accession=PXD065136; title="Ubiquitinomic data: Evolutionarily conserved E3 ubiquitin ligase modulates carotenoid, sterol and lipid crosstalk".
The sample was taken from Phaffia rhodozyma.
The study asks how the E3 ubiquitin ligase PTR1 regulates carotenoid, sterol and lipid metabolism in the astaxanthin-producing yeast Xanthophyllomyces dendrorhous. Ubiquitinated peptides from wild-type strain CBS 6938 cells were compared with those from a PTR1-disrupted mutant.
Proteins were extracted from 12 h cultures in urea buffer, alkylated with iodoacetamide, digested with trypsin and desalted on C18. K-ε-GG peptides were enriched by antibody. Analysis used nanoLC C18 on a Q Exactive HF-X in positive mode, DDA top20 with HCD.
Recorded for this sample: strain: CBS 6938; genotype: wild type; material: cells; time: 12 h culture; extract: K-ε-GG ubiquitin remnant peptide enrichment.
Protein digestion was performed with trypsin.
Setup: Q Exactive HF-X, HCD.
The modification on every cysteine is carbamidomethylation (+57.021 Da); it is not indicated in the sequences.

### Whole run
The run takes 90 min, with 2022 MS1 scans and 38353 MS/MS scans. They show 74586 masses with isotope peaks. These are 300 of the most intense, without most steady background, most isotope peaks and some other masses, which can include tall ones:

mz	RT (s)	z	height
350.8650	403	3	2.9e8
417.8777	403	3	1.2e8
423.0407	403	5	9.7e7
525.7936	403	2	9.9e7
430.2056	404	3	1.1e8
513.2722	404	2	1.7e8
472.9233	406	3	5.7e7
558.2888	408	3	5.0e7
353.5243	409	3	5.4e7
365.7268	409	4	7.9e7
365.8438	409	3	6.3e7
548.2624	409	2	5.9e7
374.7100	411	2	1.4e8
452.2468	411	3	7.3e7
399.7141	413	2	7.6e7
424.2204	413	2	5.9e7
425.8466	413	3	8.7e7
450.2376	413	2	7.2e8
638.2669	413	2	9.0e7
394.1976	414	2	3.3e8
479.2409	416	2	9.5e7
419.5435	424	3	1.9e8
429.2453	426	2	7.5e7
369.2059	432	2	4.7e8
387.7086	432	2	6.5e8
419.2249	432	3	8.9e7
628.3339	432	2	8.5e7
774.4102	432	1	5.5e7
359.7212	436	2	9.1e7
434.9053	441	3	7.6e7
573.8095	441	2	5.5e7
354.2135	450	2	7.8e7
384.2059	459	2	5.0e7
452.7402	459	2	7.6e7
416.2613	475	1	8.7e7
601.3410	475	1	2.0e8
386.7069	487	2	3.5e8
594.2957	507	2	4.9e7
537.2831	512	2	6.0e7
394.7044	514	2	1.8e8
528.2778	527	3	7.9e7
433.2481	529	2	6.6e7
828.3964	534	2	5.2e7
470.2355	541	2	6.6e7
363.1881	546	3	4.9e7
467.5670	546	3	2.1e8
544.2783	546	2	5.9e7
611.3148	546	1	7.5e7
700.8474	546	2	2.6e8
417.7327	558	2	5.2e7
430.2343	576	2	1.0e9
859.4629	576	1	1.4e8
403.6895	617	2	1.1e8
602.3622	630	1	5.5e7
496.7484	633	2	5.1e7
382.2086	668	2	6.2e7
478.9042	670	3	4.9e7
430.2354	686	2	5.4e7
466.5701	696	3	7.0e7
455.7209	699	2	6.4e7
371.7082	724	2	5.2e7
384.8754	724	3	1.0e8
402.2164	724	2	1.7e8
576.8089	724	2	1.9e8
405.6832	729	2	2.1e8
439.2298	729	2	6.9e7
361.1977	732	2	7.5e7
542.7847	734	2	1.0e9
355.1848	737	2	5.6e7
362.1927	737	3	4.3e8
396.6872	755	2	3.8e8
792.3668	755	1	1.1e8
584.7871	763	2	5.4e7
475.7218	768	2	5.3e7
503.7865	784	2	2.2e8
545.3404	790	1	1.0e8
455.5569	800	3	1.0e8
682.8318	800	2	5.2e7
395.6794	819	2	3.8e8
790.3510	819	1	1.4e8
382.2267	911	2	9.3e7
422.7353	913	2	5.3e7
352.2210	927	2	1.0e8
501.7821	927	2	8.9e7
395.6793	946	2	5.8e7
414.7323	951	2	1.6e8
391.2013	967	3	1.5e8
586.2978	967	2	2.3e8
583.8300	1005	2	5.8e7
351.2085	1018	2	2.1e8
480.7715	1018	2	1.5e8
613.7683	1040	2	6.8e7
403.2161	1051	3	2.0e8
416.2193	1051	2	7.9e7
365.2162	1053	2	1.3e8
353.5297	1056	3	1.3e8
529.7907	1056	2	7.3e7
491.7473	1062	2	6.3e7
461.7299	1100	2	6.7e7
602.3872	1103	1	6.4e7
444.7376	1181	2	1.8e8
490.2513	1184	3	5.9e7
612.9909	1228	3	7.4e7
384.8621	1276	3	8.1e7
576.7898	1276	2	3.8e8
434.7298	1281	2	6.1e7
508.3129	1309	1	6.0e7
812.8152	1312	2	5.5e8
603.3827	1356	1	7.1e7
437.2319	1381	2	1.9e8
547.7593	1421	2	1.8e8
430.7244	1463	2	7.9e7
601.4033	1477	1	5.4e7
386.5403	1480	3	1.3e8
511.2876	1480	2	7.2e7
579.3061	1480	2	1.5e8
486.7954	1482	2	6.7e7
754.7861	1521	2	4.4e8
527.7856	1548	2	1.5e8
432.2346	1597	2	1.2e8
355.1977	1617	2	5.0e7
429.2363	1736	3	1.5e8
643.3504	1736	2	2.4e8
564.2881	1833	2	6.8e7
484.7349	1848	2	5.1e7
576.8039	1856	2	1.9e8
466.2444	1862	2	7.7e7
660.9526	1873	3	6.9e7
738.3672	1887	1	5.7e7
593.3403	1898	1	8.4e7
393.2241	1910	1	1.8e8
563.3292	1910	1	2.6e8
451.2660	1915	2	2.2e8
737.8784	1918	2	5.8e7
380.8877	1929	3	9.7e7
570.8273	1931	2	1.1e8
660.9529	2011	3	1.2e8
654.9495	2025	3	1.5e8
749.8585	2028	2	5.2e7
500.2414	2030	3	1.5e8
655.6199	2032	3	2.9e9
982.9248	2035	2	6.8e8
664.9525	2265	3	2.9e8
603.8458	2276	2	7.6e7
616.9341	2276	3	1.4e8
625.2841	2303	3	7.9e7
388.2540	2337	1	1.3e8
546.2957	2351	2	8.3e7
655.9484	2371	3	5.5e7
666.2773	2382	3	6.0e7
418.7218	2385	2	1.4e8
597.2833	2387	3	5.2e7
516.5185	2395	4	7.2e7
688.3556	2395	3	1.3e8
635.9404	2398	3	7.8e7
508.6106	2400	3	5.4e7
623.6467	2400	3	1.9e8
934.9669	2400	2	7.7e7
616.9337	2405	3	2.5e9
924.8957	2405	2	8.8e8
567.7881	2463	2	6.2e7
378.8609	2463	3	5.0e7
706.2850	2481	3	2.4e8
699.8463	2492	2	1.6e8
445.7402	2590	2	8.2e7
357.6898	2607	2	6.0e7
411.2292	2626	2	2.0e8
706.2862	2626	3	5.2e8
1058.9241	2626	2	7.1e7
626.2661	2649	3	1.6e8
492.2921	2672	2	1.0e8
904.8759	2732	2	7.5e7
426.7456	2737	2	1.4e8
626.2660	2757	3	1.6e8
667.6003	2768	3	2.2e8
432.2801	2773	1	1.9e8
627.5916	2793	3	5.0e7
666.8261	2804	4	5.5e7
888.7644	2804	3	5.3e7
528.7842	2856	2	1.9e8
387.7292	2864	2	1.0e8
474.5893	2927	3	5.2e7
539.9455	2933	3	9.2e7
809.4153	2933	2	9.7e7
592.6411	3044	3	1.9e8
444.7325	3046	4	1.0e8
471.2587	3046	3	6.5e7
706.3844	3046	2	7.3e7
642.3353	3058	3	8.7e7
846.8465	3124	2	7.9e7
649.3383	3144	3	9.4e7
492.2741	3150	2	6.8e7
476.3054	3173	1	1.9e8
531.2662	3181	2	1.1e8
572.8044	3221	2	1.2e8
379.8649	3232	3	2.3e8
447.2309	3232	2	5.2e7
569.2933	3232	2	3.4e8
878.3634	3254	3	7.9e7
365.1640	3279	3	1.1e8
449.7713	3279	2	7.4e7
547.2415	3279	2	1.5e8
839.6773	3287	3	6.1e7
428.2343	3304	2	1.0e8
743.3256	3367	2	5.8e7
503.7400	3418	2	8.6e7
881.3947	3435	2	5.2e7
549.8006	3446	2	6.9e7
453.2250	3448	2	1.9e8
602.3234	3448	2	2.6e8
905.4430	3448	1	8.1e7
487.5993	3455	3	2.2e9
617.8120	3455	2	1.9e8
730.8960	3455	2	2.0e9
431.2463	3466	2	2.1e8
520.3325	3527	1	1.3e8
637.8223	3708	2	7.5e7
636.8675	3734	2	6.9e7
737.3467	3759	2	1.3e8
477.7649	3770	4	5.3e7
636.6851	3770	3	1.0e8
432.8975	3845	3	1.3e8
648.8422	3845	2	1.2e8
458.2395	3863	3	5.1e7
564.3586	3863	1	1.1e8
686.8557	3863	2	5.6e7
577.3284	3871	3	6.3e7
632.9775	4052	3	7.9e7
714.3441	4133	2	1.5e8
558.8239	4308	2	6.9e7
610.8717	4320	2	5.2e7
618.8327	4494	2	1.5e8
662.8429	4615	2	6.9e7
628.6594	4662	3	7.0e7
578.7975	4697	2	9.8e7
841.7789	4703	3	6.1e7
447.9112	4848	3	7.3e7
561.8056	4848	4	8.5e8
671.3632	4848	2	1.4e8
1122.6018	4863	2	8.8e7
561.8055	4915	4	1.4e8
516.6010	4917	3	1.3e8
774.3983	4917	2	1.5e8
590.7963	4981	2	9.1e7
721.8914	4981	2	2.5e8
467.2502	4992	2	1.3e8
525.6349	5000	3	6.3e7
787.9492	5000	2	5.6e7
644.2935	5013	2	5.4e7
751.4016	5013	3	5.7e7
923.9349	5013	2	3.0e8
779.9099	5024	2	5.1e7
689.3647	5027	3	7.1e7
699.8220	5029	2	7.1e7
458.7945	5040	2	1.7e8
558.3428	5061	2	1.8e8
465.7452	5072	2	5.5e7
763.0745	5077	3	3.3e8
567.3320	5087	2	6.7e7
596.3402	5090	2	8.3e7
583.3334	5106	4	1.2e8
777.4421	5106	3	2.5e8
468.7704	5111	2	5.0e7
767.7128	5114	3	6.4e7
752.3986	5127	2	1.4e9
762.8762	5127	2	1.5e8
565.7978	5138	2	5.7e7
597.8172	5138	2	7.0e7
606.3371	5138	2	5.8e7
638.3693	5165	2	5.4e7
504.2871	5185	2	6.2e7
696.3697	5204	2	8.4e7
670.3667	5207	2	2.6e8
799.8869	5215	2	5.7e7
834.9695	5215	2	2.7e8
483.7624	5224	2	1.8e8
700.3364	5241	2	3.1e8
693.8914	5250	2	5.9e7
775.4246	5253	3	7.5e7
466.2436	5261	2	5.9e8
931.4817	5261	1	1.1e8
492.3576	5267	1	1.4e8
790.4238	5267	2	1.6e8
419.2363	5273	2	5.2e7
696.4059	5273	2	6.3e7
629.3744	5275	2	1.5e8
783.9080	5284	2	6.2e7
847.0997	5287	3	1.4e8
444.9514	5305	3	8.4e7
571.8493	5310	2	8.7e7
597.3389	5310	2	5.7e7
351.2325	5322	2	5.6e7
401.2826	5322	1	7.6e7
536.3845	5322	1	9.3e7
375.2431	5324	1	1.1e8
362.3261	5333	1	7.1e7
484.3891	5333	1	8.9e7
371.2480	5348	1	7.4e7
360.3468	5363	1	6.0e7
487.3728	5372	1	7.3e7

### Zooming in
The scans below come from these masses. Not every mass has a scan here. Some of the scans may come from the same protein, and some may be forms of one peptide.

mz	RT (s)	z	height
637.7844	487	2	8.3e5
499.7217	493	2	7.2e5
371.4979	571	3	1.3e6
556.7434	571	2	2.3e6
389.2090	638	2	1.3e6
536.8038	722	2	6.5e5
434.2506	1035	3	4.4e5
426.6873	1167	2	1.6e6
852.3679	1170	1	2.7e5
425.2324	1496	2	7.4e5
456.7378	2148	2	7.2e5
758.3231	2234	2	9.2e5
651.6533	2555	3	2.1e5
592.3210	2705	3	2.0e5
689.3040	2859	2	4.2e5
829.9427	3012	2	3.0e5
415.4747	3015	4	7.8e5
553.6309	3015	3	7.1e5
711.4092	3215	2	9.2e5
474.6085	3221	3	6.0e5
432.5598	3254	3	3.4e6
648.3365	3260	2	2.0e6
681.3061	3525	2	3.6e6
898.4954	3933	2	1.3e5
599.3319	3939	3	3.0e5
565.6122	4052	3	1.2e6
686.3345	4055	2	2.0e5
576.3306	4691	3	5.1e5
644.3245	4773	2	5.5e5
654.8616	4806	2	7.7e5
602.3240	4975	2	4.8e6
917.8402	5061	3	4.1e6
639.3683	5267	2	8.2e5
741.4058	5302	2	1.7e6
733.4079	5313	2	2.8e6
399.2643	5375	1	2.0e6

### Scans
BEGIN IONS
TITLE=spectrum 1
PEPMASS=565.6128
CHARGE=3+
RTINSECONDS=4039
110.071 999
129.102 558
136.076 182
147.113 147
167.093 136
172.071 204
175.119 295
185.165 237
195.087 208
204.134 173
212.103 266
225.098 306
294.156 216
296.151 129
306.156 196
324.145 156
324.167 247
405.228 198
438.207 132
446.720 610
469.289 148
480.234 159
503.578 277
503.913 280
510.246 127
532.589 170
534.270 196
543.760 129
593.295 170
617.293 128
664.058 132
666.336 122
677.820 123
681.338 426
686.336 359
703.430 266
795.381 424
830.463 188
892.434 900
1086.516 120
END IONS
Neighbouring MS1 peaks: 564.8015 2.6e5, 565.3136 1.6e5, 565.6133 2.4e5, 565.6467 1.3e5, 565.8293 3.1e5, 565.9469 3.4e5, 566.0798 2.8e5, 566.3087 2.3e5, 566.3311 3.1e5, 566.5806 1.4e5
Candidate: VSHWVGHPNFEMVR (99%)
Source protein: UDP-glucuronate decarboxylase (A0A0F7SHV6, Phaffia rhodozyma)
Fragment assignments: 175.119 y1, 405.228 y3, 534.270 y4, 681.338 y5, 795.381 y6, 892.434 y7, 446.720 y7++, 1086.516 y9, 543.760 y9++, 593.295 y10++, 686.336 y11++, 503.578 y12+++, 532.589 y13+++, 324.167 b3, 510.246 b4, 666.336 b6, 438.207 y7-NH3++, 677.820 y11-NH3++, 306.156 b3-H2O, 167.093 internal GH-CO, 195.087 internal GH, 212.103 internal PN, 225.098 internal SH, 294.156 internal VGH, 296.151 internal HW-CO, 324.145 internal HW, 480.234 internal HWVG, 110.071 imm. H, 503.913 y12+++ isotope

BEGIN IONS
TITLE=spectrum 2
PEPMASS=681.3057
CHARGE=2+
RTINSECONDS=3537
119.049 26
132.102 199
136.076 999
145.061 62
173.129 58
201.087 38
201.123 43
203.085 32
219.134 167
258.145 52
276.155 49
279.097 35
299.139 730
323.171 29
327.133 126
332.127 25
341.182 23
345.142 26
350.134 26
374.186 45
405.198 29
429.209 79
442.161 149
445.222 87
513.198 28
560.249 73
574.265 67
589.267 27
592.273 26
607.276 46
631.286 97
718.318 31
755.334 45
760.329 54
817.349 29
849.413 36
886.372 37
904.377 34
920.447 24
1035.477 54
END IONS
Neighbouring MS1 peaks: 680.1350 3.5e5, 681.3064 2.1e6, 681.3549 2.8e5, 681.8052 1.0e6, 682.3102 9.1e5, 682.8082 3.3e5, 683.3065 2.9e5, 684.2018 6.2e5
Candidate: YYDAK(gg)MAEGSI (99%)
Source protein: UDP-glucuronate decarboxylase (A0A0F7SHV6, Phaffia rhodozyma)
Fragment assignments: 132.102 y1, 219.134 y2, 276.155 y3, 405.198 y4, 607.276 y6, 849.413 y7, 920.447 y8, 1035.477 y9, 327.133 b2, 442.161 b3, 513.198 b4, 755.334 b5, 886.372 b6, 201.123 y2-H2O, 258.145 y3-H2O, 589.267 y6-H2O, 299.139 a2, 145.061 internal GS, 201.087 internal AE, 203.085 internal MA, 279.097 internal YD, 332.127 internal MAE, 345.142 internal AEGS, 350.134 internal YDA, 374.186 internal K(gg)M, 429.209 internal DAK(gg), 445.222 internal AK(gg)M, 560.249 internal DAK(gg)M, 574.265 internal K(gg)MAE, 592.273 internal YDAK(gg), 136.076 imm. Y

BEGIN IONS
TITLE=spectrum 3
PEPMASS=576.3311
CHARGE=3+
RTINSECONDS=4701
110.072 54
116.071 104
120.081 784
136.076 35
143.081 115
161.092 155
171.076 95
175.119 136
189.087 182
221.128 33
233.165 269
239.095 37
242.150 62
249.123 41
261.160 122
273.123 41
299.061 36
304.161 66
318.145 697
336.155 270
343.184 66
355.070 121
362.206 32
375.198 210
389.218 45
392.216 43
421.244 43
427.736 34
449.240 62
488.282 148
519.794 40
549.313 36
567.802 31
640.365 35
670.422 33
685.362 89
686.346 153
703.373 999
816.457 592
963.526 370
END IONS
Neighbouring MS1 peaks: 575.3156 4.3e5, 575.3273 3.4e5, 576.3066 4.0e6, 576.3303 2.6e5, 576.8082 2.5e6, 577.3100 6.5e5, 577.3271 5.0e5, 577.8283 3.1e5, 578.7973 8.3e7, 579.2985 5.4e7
Candidate: no reliable match
A peptide near this m/z would explain some peaks: STFLQSIAER (2+, m/z 576.31): 175.119 y1, 189.087 b2, 304.161 y2, 336.155 b3, 375.198 y3, 449.240 b4, 488.282 y4, 703.373 y6, 816.457 y7, 963.526 y8

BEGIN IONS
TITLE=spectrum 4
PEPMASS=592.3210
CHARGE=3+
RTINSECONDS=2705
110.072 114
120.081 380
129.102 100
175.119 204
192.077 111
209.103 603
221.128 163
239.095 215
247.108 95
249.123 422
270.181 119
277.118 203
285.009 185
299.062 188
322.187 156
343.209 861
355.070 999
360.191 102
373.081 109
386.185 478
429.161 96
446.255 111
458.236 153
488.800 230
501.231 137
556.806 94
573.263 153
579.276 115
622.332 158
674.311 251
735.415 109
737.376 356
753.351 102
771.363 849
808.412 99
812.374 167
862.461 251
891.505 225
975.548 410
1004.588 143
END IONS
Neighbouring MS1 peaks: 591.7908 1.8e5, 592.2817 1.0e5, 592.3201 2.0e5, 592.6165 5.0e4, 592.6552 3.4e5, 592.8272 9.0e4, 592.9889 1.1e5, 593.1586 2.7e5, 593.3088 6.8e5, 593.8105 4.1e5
Candidate: VGIIHK(gg)EIPTDDPAR (99%)
Source protein: UDP-glucuronate decarboxylase (A0A0F7SHV6, Phaffia rhodozyma)
Fragment assignments: 175.119 y1, 343.209 y3, 458.236 y4, 573.263 y5, 674.311 y6, 771.363 y7, 386.185 y7++, 270.181 b3, 891.505 b7, 446.255 b7++, 1004.588 b8, 753.351 y7-H2O, 129.102 a2, 429.161 internal PTDD, 622.332 internal IHK(gg)E, 110.072 imm. H

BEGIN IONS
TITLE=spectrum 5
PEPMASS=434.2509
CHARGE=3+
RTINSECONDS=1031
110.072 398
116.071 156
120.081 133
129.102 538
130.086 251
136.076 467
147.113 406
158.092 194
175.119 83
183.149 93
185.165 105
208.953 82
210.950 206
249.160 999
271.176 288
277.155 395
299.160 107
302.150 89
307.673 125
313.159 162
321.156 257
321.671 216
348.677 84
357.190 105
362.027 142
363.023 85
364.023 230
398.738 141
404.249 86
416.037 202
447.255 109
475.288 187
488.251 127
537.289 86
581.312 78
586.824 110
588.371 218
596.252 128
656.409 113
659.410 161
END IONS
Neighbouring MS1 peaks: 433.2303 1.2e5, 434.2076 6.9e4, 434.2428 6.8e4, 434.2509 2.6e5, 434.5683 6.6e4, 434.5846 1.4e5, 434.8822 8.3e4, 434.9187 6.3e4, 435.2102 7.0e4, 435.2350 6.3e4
Candidate: KVYNHAIAGTVK (99%)
Source protein: anthranilate synthase (A0A0F7SWV7, Phaffia rhodozyma)
Fragment assignments: 147.113 y1, 404.249 y4, 475.288 y5, 588.371 y6, 659.410 y7, 398.738 y8++, 537.289 y10++, 586.824 y11++, 321.671 b5++, 357.190 b6++, 129.102 y1-H2O, 130.086 y1-NH3, 488.251 b4-NH3, 313.159 b5-NH3++, 348.677 b6-NH3++, 110.072 imm. H, 136.076 imm. Y

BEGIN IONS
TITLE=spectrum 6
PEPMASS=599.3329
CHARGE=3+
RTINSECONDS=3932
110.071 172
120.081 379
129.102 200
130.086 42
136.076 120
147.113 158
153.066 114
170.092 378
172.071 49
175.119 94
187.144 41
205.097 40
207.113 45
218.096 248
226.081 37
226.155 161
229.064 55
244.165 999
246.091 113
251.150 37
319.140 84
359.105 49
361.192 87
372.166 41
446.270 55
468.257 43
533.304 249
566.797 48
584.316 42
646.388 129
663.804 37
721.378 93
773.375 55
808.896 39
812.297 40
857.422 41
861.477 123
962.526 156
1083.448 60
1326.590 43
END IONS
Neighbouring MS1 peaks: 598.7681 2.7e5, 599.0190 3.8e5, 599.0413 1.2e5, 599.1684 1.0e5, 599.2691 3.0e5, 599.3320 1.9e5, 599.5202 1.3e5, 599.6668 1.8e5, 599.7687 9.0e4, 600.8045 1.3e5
Candidate: FSHVIHITSQISGTLR (99%)
Source protein: anthranilate synthase (A0A0F7SWV7, Phaffia rhodozyma)
Fragment assignments: 175.119 y1, 446.270 y4, 533.304 y5, 646.388 y6, 861.477 y8, 962.526 y9, 372.166 b3, 584.316 b5, 721.378 b6, 361.192 b6++, 468.257 b8++, 566.797 b10-H2O++, 207.113 a2, 110.071 imm. H, 120.081 imm. F

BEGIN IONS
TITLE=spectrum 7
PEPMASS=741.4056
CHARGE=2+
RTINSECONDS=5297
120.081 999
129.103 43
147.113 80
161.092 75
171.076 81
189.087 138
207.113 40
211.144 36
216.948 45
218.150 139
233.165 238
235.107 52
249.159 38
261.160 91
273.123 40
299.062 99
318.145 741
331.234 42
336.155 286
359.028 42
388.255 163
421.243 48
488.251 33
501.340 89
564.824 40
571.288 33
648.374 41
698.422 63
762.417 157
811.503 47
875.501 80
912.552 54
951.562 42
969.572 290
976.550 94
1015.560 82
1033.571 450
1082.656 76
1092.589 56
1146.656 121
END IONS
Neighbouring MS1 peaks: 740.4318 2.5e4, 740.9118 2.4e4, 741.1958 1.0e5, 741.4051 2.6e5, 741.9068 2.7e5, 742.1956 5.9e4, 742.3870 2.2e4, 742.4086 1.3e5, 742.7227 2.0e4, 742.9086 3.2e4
Candidate: TSFLGTLNM(ox)LGLAK (99%)
Source protein: UDP-glucuronate decarboxylase (A0A0F7SHV6, Phaffia rhodozyma)
Fragment assignments: 147.113 y1, 218.150 y2, 331.234 y3, 388.255 y4, 501.340 y5, 648.374 y6, 762.417 y7, 875.501 y8, 976.550 y9, 1033.571 y10, 1146.656 y11, 189.087 b2, 336.155 b3, 129.103 y1-H2O, 698.422 y7-CH4SO, 811.503 y8-CH4SO, 912.552 y9-CH4SO, 969.572 y10-CH4SO, 1015.560 y10-H2O, 1082.656 y11-CH4SO, 564.824 y11-H2O++, 171.076 b2-H2O, 318.145 b3-H2O, 488.251 b5-H2O, 161.092 a2, 207.113 internal SF-CO, 233.165 internal FL-CO, 235.107 internal SF, 261.160 internal FL, 120.081 imm. F

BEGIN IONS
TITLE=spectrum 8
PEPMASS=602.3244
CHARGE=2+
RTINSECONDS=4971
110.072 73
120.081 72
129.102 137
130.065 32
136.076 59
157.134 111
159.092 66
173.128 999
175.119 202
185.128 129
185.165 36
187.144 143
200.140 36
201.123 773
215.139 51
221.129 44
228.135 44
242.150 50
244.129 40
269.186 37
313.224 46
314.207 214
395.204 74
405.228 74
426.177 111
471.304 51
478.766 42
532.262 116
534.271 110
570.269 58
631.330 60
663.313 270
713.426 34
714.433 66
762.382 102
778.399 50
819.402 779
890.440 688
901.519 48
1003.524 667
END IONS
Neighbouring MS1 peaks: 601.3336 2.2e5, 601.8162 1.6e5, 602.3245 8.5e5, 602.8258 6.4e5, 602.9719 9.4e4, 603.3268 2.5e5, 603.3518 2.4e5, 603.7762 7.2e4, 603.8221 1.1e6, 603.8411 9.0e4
Candidate: TVLAGVEEMVR (99%)
Source protein: UDP-glucuronate decarboxylase (A0A0F7SHV6, Phaffia rhodozyma)
Fragment assignments: 175.119 y1, 405.228 y3, 534.271 y4, 663.313 y5, 762.382 y6, 819.402 y7, 890.440 y8, 1003.524 y9, 201.123 b2, 314.207 b3, 173.128 a2, 157.134 internal LA-CO, 185.128 internal LA, 228.135 internal AGV, 242.150 internal LAG

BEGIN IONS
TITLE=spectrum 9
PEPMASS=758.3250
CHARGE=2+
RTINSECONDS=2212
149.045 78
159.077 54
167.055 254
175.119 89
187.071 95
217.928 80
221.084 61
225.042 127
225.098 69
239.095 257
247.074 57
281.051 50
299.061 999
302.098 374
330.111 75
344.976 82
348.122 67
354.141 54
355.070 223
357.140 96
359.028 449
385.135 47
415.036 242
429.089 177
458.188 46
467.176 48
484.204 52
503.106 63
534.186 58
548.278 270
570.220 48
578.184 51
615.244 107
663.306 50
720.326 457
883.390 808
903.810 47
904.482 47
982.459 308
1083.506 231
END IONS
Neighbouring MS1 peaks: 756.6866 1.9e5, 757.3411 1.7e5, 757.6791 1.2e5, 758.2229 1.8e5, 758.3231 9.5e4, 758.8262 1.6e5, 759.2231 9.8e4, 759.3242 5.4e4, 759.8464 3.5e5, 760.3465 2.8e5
Candidate: GEDMTVYGDGSQTR (99%)
Source protein: UDP-glucuronate decarboxylase (A0A0F7SHV6, Phaffia rhodozyma)
Fragment assignments: 175.119 y1, 548.278 y5, 663.306 y6, 720.326 y7, 883.390 y8, 982.459 y9, 1083.506 y10, 187.071 b2, 302.098 b3, 534.186 b5, 615.244 b6-H2O, 159.077 a2, 247.074 internal DM, 330.111 internal DMT-H2O, 348.122 internal DMT

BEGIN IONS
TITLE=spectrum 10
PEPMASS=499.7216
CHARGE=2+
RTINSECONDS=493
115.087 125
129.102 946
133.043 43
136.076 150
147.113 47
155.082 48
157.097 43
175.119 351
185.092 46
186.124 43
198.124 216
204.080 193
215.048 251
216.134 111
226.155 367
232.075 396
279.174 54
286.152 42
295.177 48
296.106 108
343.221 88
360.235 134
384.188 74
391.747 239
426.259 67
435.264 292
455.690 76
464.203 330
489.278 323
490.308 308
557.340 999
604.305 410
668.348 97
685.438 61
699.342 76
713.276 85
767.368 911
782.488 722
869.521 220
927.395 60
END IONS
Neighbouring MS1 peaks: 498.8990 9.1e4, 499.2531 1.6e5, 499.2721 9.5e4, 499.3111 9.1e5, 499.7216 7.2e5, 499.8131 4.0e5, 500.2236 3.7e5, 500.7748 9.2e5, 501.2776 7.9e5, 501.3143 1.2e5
Candidate: ACYDEGKR (99%)
Source protein: UDP-glucuronate decarboxylase (A0A0F7SHV6, Phaffia rhodozyma)
Fragment assignments: 175.119 y1, 360.235 y3, 489.278 y4, 604.305 y5, 767.368 y6, 384.188 y6++, 927.395 y7, 464.203 y7++, 232.075 b2, 455.690 y7-NH3++, 204.080 a2, 133.043 imm. C(cam), 136.076 imm. Y
Likely also present: KSPKPTALR (2+, m/z 499.31): 216.134 b2, 557.340 y5, 685.438 y6, 782.488 y7, 869.521 y8

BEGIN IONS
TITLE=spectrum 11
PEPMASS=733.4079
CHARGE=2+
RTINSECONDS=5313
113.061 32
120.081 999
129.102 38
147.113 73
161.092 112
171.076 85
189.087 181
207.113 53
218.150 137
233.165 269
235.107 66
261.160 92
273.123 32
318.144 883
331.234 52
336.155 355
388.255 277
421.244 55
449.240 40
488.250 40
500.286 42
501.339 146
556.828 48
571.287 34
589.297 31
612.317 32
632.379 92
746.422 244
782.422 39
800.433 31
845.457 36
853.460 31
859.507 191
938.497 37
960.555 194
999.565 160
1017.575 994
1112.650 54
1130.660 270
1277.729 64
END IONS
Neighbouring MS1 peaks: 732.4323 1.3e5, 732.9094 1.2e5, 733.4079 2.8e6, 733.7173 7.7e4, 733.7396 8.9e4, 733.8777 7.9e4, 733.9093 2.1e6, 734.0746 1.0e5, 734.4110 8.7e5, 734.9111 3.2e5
Relative to scan 7, the neutral mass is about 16.00 Da lighter. The peaks in common include that scan's b2, b3, y1, y2, y3, y4 and y5. Shifted by that mass: that scan's y6 to 632.379, y7 to 746.422, y8 to 859.507, y9 to 960.555, y10 to 1017.575.
Candidate: TSFLGTLNMLGLAK (99%)
Source protein: UDP-glucuronate decarboxylase (A0A0F7SHV6, Phaffia rhodozyma)
Fragment assignments: 147.113 y1, 218.150 y2, 331.234 y3, 388.255 y4, 501.339 y5, 632.379 y6, 746.422 y7, 859.507 y8, 960.555 y9, 1017.575 y10, 1130.660 y11, 1277.729 y12, 189.087 b2, 336.155 b3, 449.240 b4, 129.102 y1-H2O, 999.565 y10-H2O, 500.286 y10-H2O++, 1112.650 y11-H2O, 556.828 y11-H2O++, 171.076 b2-H2O, 318.144 b3-H2O, 488.250 b5-H2O, 589.297 b6-H2O, 161.092 a2, 421.244 a4, 207.113 internal SF-CO, 233.165 internal FL-CO, 235.107 internal SF, 261.160 internal FL, 120.081 imm. F

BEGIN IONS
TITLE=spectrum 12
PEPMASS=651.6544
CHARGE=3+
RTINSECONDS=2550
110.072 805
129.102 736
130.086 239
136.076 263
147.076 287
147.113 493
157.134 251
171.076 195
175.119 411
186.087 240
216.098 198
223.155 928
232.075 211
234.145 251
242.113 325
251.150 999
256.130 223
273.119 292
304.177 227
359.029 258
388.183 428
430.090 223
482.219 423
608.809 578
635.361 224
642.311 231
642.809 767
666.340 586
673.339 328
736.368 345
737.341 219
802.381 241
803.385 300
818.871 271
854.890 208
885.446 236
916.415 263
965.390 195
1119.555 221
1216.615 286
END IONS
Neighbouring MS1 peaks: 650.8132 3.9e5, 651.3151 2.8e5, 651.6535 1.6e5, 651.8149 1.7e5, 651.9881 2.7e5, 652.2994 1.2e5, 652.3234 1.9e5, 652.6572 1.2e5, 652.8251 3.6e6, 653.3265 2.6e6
Candidate: HLACPASPPHYQYNAVK (90%)
Source protein: UDP-glucuronate decarboxylase (A0A0F7SHV6, Phaffia rhodozyma)
Fragment assignments: 147.113 y1, 885.446 y7, 1119.555 y9, 1216.615 y10, 608.809 y10++, 736.368 y13++, 251.150 b2, 482.219 b4, 737.341 b7, 818.871 b14++, 129.102 y1-H2O, 130.086 y1-NH3, 304.177 b3-H2O, 223.155 a2, 186.087 internal NA, 232.075 internal AC, 256.130 internal PAS, 110.072 imm. H, 136.076 imm. Y

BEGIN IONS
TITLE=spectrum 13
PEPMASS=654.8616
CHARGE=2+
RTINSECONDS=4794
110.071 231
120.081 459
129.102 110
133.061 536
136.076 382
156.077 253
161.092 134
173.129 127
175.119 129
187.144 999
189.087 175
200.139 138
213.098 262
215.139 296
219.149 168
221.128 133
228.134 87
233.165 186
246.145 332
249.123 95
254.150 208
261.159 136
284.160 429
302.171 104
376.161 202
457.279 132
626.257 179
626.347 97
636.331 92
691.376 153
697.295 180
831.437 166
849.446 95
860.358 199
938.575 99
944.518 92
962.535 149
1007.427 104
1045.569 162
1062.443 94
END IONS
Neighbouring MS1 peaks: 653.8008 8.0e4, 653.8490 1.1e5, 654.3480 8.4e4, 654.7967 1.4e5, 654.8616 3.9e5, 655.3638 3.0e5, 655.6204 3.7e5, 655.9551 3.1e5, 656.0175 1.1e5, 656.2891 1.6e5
Candidate: TIK(gg)TSFLGTLN (90%) or TIK(gg)TSFGLTLN (10%)
Source protein: UDP-glucuronate decarboxylase (A0A0F7SHV6, Phaffia rhodozyma)
Fragment assignments under the best match: 133.061 y1, 246.145 y2, 215.139 b2, 457.279 b3, 962.535 b8, 228.134 y2-H2O, 944.518 b8-H2O, 1045.569 b9-H2O, 187.144 a2, 120.081 imm. F

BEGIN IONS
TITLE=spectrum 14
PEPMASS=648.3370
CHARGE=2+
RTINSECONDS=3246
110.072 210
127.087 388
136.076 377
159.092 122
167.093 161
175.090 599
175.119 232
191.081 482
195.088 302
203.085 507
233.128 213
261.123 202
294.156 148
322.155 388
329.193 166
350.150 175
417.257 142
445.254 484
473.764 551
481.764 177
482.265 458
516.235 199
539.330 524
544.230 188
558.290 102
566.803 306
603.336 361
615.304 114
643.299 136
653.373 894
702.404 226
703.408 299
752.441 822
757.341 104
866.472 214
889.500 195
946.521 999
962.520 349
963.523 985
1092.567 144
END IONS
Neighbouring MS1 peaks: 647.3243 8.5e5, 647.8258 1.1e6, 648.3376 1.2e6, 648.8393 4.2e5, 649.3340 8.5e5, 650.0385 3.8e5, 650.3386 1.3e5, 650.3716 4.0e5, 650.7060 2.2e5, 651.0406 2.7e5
Candidate: YWGHVNPIGPR (99%)
Source protein: UDP-glucuronate decarboxylase (A0A0F7SHV6, Phaffia rhodozyma)
Fragment assignments: 175.119 y1, 329.193 y3, 539.330 y5, 653.373 y6, 752.441 y7, 889.500 y8, 445.254 y8++, 946.521 y9, 473.764 y9++, 566.803 y10++, 350.150 b2, 544.230 b4, 643.299 b5, 322.155 b5++, 757.341 b6, 558.290 y10-NH3++, 516.235 a4, 615.304 a5, 167.093 internal GH-CO, 195.088 internal GH, 294.156 internal GHV, 110.072 imm. H, 136.076 imm. Y, 159.092 imm. W

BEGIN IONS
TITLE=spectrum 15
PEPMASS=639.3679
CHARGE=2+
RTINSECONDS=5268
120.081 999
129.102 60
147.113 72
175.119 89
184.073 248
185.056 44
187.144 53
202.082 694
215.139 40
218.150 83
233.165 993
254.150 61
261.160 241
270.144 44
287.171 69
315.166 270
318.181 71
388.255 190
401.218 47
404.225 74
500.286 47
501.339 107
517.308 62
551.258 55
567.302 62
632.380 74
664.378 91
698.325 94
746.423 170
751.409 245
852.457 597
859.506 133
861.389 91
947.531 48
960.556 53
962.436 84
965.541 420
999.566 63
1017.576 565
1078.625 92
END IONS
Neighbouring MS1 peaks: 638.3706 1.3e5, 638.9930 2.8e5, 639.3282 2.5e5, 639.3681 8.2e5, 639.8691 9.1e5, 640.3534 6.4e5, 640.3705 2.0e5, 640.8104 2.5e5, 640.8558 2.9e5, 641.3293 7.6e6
Relative to scan 11, this peptide measures about 188.08 Da lighter. Recurring here: scan 11's y2, y4, y5, y6, y7, y8, y9 and y10. Shifted by that mass: scan 11's b4 to 261.160 (b2 here).
Candidate: FLGTLNMLGLAK (99%)
Source protein: UDP-glucuronate decarboxylase (A0A0F7SHV6, Phaffia rhodozyma)
Fragment assignments: 147.113 y1, 218.150 y2, 388.255 y4, 501.339 y5, 632.380 y6, 746.423 y7, 859.506 y8, 960.556 y9, 1017.576 y10, 261.160 b2, 318.181 b3, 129.102 y1-H2O, 999.566 y10-H2O, 500.286 y10-H2O++, 401.218 b4-H2O, 233.165 a2, 187.144 internal TL-CO, 215.139 internal TL, 120.081 imm. F

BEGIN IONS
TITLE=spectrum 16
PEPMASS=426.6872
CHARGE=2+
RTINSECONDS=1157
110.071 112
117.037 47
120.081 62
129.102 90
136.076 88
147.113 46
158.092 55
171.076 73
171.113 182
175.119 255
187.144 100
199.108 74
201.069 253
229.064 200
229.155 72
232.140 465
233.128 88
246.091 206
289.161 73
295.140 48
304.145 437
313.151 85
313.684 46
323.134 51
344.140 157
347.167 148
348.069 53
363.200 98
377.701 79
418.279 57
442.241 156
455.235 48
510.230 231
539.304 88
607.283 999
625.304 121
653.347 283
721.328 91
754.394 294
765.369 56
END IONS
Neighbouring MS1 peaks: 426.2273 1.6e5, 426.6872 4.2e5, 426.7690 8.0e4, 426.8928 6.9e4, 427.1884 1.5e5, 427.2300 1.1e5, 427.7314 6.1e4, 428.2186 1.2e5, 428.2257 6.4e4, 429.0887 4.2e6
Candidate: MNPYDGR (99%)
Source protein: UDP-glucuronate decarboxylase (A0A0F7SHV6, Phaffia rhodozyma)
Fragment assignments: 175.119 y1, 232.140 y2, 347.167 y3, 510.230 y4, 607.283 y5, 304.145 y5++, 721.328 y6, 246.091 b2, 158.092 y1-NH3, 295.140 y5-H2O++, 229.064 b2-NH3, 136.076 imm. Y

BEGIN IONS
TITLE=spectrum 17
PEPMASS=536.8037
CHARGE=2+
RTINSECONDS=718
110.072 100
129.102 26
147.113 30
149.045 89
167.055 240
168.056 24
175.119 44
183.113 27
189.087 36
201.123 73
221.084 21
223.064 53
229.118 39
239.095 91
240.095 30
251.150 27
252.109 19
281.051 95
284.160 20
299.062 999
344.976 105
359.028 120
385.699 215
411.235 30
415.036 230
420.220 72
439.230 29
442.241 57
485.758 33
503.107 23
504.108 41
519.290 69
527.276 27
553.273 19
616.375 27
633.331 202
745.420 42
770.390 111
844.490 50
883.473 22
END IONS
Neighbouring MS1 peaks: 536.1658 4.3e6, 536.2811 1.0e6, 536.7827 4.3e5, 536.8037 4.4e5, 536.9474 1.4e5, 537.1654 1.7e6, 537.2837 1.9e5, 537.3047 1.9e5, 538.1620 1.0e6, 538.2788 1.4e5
Candidate: EVVEK(gg)VQK (90%)
Source protein: UDP-glucuronate decarboxylase (A0A0F7SHV6, Phaffia rhodozyma)
Fragment assignments: 147.113 y1, 616.375 y4, 745.420 y5, 844.490 y6, 229.118 b2, 129.102 y1-H2O, 201.123 a2

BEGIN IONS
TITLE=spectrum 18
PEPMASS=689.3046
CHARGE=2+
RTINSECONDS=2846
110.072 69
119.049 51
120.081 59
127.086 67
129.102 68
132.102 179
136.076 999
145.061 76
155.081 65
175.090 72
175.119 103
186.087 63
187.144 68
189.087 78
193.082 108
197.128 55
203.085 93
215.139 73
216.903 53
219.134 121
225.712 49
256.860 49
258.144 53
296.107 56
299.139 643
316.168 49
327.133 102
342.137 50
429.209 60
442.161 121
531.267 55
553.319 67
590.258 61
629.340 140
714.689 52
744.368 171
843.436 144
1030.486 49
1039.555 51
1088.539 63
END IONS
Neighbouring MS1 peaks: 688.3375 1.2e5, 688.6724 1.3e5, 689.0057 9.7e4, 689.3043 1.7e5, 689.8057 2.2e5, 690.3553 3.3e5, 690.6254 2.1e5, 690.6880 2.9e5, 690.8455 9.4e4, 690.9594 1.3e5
Against scan 2, this peptide measures about 16.00 Da heavier. The peaks in common include that scan's b2, b3, y1 and y2.
Candidate: YYDAK(gg)M(ox)AEGSI (90%)
Source protein: UDP-glucuronate decarboxylase (A0A0F7SHV6, Phaffia rhodozyma)
Fragment assignments: 132.102 y1, 219.134 y2, 327.133 b2, 442.161 b3, 258.144 y3-H2O, 299.139 a2, 145.061 internal GS, 429.209 internal DAK(gg), 590.258 internal K(gg)M(ox)AE, 136.076 imm. Y

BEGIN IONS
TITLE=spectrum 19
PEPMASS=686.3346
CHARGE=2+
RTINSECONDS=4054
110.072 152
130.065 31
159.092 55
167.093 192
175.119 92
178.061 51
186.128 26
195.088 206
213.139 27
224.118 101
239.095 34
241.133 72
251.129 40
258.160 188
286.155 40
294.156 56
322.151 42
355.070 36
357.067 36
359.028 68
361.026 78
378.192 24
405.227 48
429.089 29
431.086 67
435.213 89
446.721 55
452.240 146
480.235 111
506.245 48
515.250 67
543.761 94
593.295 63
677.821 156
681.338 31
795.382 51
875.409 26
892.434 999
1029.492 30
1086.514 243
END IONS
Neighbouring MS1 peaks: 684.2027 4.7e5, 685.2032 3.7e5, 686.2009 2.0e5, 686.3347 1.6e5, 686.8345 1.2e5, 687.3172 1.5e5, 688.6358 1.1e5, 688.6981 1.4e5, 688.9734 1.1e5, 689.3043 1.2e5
Relative to scan 1, the neutral mass is about 323.16 Da lighter. Recurring here: that scan's y3, y5, y6, y7, y7++, y9, y9++ and y10++.
Candidate: WVGHPNFEMVR (99%)
Source protein: UDP-glucuronate decarboxylase (A0A0F7SHV6, Phaffia rhodozyma)
Fragment assignments: 175.119 y1, 405.227 y3, 681.338 y5, 795.382 y6, 892.434 y7, 446.721 y7++, 1029.492 y8, 515.250 y8++, 1086.514 y9, 543.761 y9++, 593.295 y10++, 286.155 b2, 480.235 b4, 875.409 y7-NH3, 506.245 y8-H2O++, 258.160 a2, 452.240 a4, 677.821 precursor-NH3++, 167.093 internal GH-CO, 195.088 internal GH, 294.156 internal VGH, 110.072 imm. H, 159.092 imm. W

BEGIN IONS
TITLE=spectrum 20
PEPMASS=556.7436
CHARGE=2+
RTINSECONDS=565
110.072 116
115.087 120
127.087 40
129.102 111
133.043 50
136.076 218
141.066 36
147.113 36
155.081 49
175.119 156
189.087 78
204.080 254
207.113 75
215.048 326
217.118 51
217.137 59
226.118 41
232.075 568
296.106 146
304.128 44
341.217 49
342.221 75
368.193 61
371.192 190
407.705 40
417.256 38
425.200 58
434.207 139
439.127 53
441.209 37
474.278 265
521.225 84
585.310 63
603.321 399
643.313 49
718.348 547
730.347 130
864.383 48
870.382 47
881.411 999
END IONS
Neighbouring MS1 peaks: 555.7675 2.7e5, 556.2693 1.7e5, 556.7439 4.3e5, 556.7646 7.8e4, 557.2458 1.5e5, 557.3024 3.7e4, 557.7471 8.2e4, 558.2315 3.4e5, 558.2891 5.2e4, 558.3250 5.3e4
Compared with scan 10, the neutral mass is about 114.04 Da heavier. Shared peaks include scan 10's b2 and y1. Moved by the same mass, divided by the ion's charge: that scan's y3 to 474.278, y4 to 603.321, y5 to 718.348, y6 to 881.411, y6++ to 441.209.
Candidate: ACYDEGK(gg)R (99%)
Source protein: UDP-glucuronate decarboxylase (A0A0F7SHV6, Phaffia rhodozyma)
Fragment assignments: 175.119 y1, 417.256 y2, 474.278 y3, 603.321 y4, 718.348 y5, 881.411 y6, 441.209 y6++, 521.225 y7++, 232.075 b2, 585.310 y4-H2O, 864.383 y6-NH3, 204.080 a2, 439.127 internal CYD, 133.043 imm. C(cam), 136.076 imm. Y

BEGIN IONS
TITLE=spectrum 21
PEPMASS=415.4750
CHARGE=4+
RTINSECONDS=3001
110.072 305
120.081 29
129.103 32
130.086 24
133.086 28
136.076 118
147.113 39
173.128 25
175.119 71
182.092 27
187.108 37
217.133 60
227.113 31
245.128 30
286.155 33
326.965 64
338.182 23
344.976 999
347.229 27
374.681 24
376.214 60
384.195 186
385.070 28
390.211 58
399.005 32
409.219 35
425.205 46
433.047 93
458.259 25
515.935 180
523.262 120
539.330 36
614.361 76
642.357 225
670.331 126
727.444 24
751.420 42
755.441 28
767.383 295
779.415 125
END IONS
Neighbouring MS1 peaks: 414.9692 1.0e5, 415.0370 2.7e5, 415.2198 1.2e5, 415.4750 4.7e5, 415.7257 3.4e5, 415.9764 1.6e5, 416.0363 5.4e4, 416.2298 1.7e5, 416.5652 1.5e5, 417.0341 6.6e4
Candidate: ISRPTSLHPFNAYR (99%)
Source protein: anthranilate synthase (A0A0F7SWV7, Phaffia rhodozyma)
Fragment assignments: 175.119 y1, 338.182 y2, 409.219 y3, 523.262 y4, 670.331 y5, 767.383 y6, 384.195 y6++, 515.935 y13+++, 642.357 b6, 755.441 b7, 173.128 a2, 614.361 a6, 727.444 a7, 217.133 internal PF-CO, 245.128 internal PF, 110.072 imm. H, 120.081 imm. F, 136.076 imm. Y

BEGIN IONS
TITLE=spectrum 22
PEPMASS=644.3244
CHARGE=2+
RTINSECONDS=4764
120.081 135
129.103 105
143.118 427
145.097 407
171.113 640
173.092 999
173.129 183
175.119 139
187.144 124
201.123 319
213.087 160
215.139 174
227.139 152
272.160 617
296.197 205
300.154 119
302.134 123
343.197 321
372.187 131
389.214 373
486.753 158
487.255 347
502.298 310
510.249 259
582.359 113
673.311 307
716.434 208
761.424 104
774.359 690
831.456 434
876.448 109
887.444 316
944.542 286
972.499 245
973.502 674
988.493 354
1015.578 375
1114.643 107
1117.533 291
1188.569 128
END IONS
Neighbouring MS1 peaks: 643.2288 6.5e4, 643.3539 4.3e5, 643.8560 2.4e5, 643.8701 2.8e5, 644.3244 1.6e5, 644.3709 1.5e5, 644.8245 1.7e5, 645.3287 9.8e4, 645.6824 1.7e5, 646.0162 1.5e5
Candidate: VAETLTYGFMR (99%)
Source protein: UDP-glucuronate decarboxylase (A0A0F7SHV6, Phaffia rhodozyma)
Fragment assignments: 175.119 y1, 510.249 y4, 673.311 y5, 774.359 y6, 887.444 y7, 988.493 y8, 1117.533 y9, 1188.569 y10, 171.113 b2, 300.154 b3, 143.118 a2, 272.160 a3, 302.134 internal AET, 120.081 imm. F

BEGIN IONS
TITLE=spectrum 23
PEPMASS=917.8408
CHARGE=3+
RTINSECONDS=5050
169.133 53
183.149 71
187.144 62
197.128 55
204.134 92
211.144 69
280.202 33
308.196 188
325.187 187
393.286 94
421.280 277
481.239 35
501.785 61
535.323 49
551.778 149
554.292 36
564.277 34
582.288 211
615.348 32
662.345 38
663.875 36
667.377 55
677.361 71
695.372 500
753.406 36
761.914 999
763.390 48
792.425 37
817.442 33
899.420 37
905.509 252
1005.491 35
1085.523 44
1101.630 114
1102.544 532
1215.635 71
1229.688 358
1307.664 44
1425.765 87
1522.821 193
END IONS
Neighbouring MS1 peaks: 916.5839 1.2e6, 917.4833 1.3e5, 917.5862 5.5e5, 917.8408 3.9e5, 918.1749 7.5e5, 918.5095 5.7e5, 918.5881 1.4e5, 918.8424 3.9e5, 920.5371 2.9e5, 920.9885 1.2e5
Candidate: TITEHIPLPVQPPIIPNQTGTSNVGK (99%)
Source protein: anthranilate synthase (A0A0F7SWV7, Phaffia rhodozyma)
Fragment assignments: 204.134 y2, 662.345 y7, 763.390 y8, 1005.491 y10, 1102.544 y11, 551.778 y11++, 1215.635 y12, 1425.765 y14, 1522.821 y15, 761.914 y15++, 582.288 b5, 695.372 b6, 792.425 b7, 905.509 b8, 501.785 b9++, 1101.630 b10, 1229.688 b11, 615.348 b11++, 663.875 b12++, 1085.523 y11-NH3, 753.406 y15-NH3++, 197.128 b2-H2O, 564.277 b5-H2O, 677.361 b6-H2O, 187.144 a2, 554.292 a5, 667.377 a6, 183.149 internal IP-CO, 211.144 internal IP, 308.196 internal PLP, 325.187 internal PVQ, 421.280 internal IPLP, 481.239 internal ITEH, 535.323 internal PLPVQ

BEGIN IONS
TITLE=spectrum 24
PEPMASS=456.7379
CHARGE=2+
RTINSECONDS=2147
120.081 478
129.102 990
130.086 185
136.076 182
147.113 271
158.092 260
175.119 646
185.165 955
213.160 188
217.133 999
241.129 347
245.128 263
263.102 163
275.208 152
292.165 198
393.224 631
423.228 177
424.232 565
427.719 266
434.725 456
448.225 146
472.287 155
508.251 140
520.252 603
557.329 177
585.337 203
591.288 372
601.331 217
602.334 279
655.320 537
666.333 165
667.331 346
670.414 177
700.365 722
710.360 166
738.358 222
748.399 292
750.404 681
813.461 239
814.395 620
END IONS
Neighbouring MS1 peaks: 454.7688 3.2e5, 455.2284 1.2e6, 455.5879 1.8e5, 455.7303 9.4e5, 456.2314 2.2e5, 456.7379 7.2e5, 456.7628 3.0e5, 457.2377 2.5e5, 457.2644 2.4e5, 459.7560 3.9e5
Candidate: TRFDAFR (99%)
Source protein: anthranilate synthase (A0A0F7SWV7, Phaffia rhodozyma)
Fragment assignments: 175.119 y1, 393.224 y3, 508.251 y4, 655.320 y5, 520.252 b4, 591.288 b5, 738.358 b6, 158.092 y1-NH3, 241.129 b2-NH3, 710.360 a6, 448.225 precursor-NH3++, 120.081 imm. F

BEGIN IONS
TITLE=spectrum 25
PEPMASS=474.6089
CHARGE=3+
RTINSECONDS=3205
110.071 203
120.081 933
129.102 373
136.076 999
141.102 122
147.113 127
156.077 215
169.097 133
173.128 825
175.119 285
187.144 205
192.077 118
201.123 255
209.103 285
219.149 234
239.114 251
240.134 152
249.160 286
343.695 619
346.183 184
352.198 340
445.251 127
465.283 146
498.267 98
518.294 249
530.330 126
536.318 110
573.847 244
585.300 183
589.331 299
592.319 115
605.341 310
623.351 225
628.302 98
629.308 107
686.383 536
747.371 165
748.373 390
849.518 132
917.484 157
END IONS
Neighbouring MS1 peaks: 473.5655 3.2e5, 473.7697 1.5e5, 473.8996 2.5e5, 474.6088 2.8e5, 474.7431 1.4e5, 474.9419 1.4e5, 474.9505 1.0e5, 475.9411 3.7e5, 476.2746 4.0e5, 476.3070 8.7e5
Candidate: THLLASLPAAQATK (99%)
Source protein: Predicted glutamine synthetase (A0A0F7SJA3, Phaffia rhodozyma)
Fragment assignments: 147.113 y1, 518.294 y5, 589.331 y6, 686.383 y7, 343.695 y7++, 239.114 b2, 352.198 b3, 465.283 b4, 536.318 b5, 623.351 b6, 129.102 y1-H2O, 605.341 b6-H2O, 240.134 internal PAA, 110.071 imm. H

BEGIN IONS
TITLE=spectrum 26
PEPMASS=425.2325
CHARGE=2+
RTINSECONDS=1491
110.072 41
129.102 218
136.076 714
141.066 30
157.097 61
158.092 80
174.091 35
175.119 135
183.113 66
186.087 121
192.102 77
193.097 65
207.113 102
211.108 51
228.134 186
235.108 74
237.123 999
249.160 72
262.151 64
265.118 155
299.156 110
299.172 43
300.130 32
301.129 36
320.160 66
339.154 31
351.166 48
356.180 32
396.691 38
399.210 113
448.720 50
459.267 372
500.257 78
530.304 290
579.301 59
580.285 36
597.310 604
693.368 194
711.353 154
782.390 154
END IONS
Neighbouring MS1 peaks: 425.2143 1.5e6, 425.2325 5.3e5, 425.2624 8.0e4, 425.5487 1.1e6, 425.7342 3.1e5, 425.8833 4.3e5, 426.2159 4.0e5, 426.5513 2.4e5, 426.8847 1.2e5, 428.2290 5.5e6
Candidate: GVYAGAVGR (98%)
Source protein: anthranilate synthase (A0A0F7SWV7, Phaffia rhodozyma)
Fragment assignments: 175.119 y1, 459.267 y5, 530.304 y6, 693.368 y7, 157.097 b2, 320.160 b3, 158.092 y1-NH3, 129.102 a2, 228.134 internal GAV, 299.172 internal AGAV, 136.076 imm. Y

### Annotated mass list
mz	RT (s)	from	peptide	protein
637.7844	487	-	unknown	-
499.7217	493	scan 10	ACYDEGKR	UDP-glucuronate decarboxylase (A0A0F7SHV6)
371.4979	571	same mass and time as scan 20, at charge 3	ACYDEGK(gg)R	UDP-glucuronate decarboxylase (A0A0F7SHV6)
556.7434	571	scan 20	ACYDEGK(gg)R	UDP-glucuronate decarboxylase (A0A0F7SHV6)
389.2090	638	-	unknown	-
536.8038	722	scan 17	EVVEK(gg)VQK	UDP-glucuronate decarboxylase (A0A0F7SHV6)
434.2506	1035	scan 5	KVYNHAIAGTVK	anthranilate synthase (A0A0F7SWV7)
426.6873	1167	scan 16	MNPYDGR	UDP-glucuronate decarboxylase (A0A0F7SHV6)
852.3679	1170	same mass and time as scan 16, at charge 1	MNPYDGR	UDP-glucuronate decarboxylase (A0A0F7SHV6)
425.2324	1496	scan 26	GVYAGAVGR	anthranilate synthase (A0A0F7SWV7)
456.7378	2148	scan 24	TRFDAFR	anthranilate synthase (A0A0F7SWV7)
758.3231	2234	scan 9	GEDMTVYGDGSQTR	UDP-glucuronate decarboxylase (A0A0F7SHV6)
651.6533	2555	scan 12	HLACPASPPHYQYNAVK	UDP-glucuronate decarboxylase (A0A0F7SHV6)
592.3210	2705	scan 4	VGIIHK(gg)EIPTDDPAR	UDP-glucuronate decarboxylase (A0A0F7SHV6)
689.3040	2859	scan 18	YYDAK(gg)M(ox)AEGSI	UDP-glucuronate decarboxylase (A0A0F7SHV6)
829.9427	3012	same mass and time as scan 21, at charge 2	ISRPTSLHPFNAYR	anthranilate synthase (A0A0F7SWV7)
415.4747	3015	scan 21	ISRPTSLHPFNAYR	anthranilate synthase (A0A0F7SWV7)
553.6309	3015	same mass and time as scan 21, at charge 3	ISRPTSLHPFNAYR	anthranilate synthase (A0A0F7SWV7)
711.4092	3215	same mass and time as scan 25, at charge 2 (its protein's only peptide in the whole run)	THLLASLPAAQATK	Predicted glutamine synthetase (A0A0F7SJA3) (rests on one peptide)
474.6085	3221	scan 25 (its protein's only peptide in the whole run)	THLLASLPAAQATK	Predicted glutamine synthetase (A0A0F7SJA3) (rests on one peptide)
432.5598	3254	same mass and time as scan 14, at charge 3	YWGHVNPIGPR	UDP-glucuronate decarboxylase (A0A0F7SHV6)
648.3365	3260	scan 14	YWGHVNPIGPR	UDP-glucuronate decarboxylase (A0A0F7SHV6)
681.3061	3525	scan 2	YYDAK(gg)MAEGSI	UDP-glucuronate decarboxylase (A0A0F7SHV6)
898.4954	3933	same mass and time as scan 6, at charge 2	FSHVIHITSQISGTLR	anthranilate synthase (A0A0F7SWV7)
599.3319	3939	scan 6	FSHVIHITSQISGTLR	anthranilate synthase (A0A0F7SWV7)
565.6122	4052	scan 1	VSHWVGHPNFEMVR	UDP-glucuronate decarboxylase (A0A0F7SHV6)
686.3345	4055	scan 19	WVGHPNFEMVR	UDP-glucuronate decarboxylase (A0A0F7SHV6)
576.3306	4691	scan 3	unknown	-
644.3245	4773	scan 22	VAETLTYGFMR	UDP-glucuronate decarboxylase (A0A0F7SHV6)
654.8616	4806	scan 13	TIK(gg)TSFLGTLN	UDP-glucuronate decarboxylase (A0A0F7SHV6)
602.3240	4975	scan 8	TVLAGVEEMVR	UDP-glucuronate decarboxylase (A0A0F7SHV6)
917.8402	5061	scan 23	TITEHIPLPVQPPIIPNQTGTSNVGK	anthranilate synthase (A0A0F7SWV7)
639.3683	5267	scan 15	FLGTLNMLGLAK	UDP-glucuronate decarboxylase (A0A0F7SHV6)
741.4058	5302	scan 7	TSFLGTLNM(ox)LGLAK	UDP-glucuronate decarboxylase (A0A0F7SHV6)
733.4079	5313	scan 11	TSFLGTLNMLGLAK	UDP-glucuronate decarboxylase (A0A0F7SHV6)
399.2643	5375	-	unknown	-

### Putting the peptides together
- Scans 1, 2, 4, 7, 8, 9, 10, 11, 12, 13, 14, 15, 16, 17, 18, 19, 20 and 22: 15 peptides of UDP-glucuronate decarboxylase (A0A0F7SHV6, Phaffia rhodozyma). These scans cover residues 129-142, 158-191, 218-247, 266-272, 284-297, 340-347, 356-370 and 389-410 of its 410 residues.
- Scans 5, 6, 21, 23, 24 and 26: 6 peptides of anthranilate synthase (A0A0F7SWV7, Phaffia rhodozyma). These scans cover residues 207-232, 260-273, 309-320, 376-391, 395-401 and 430-438 of its 505 residues.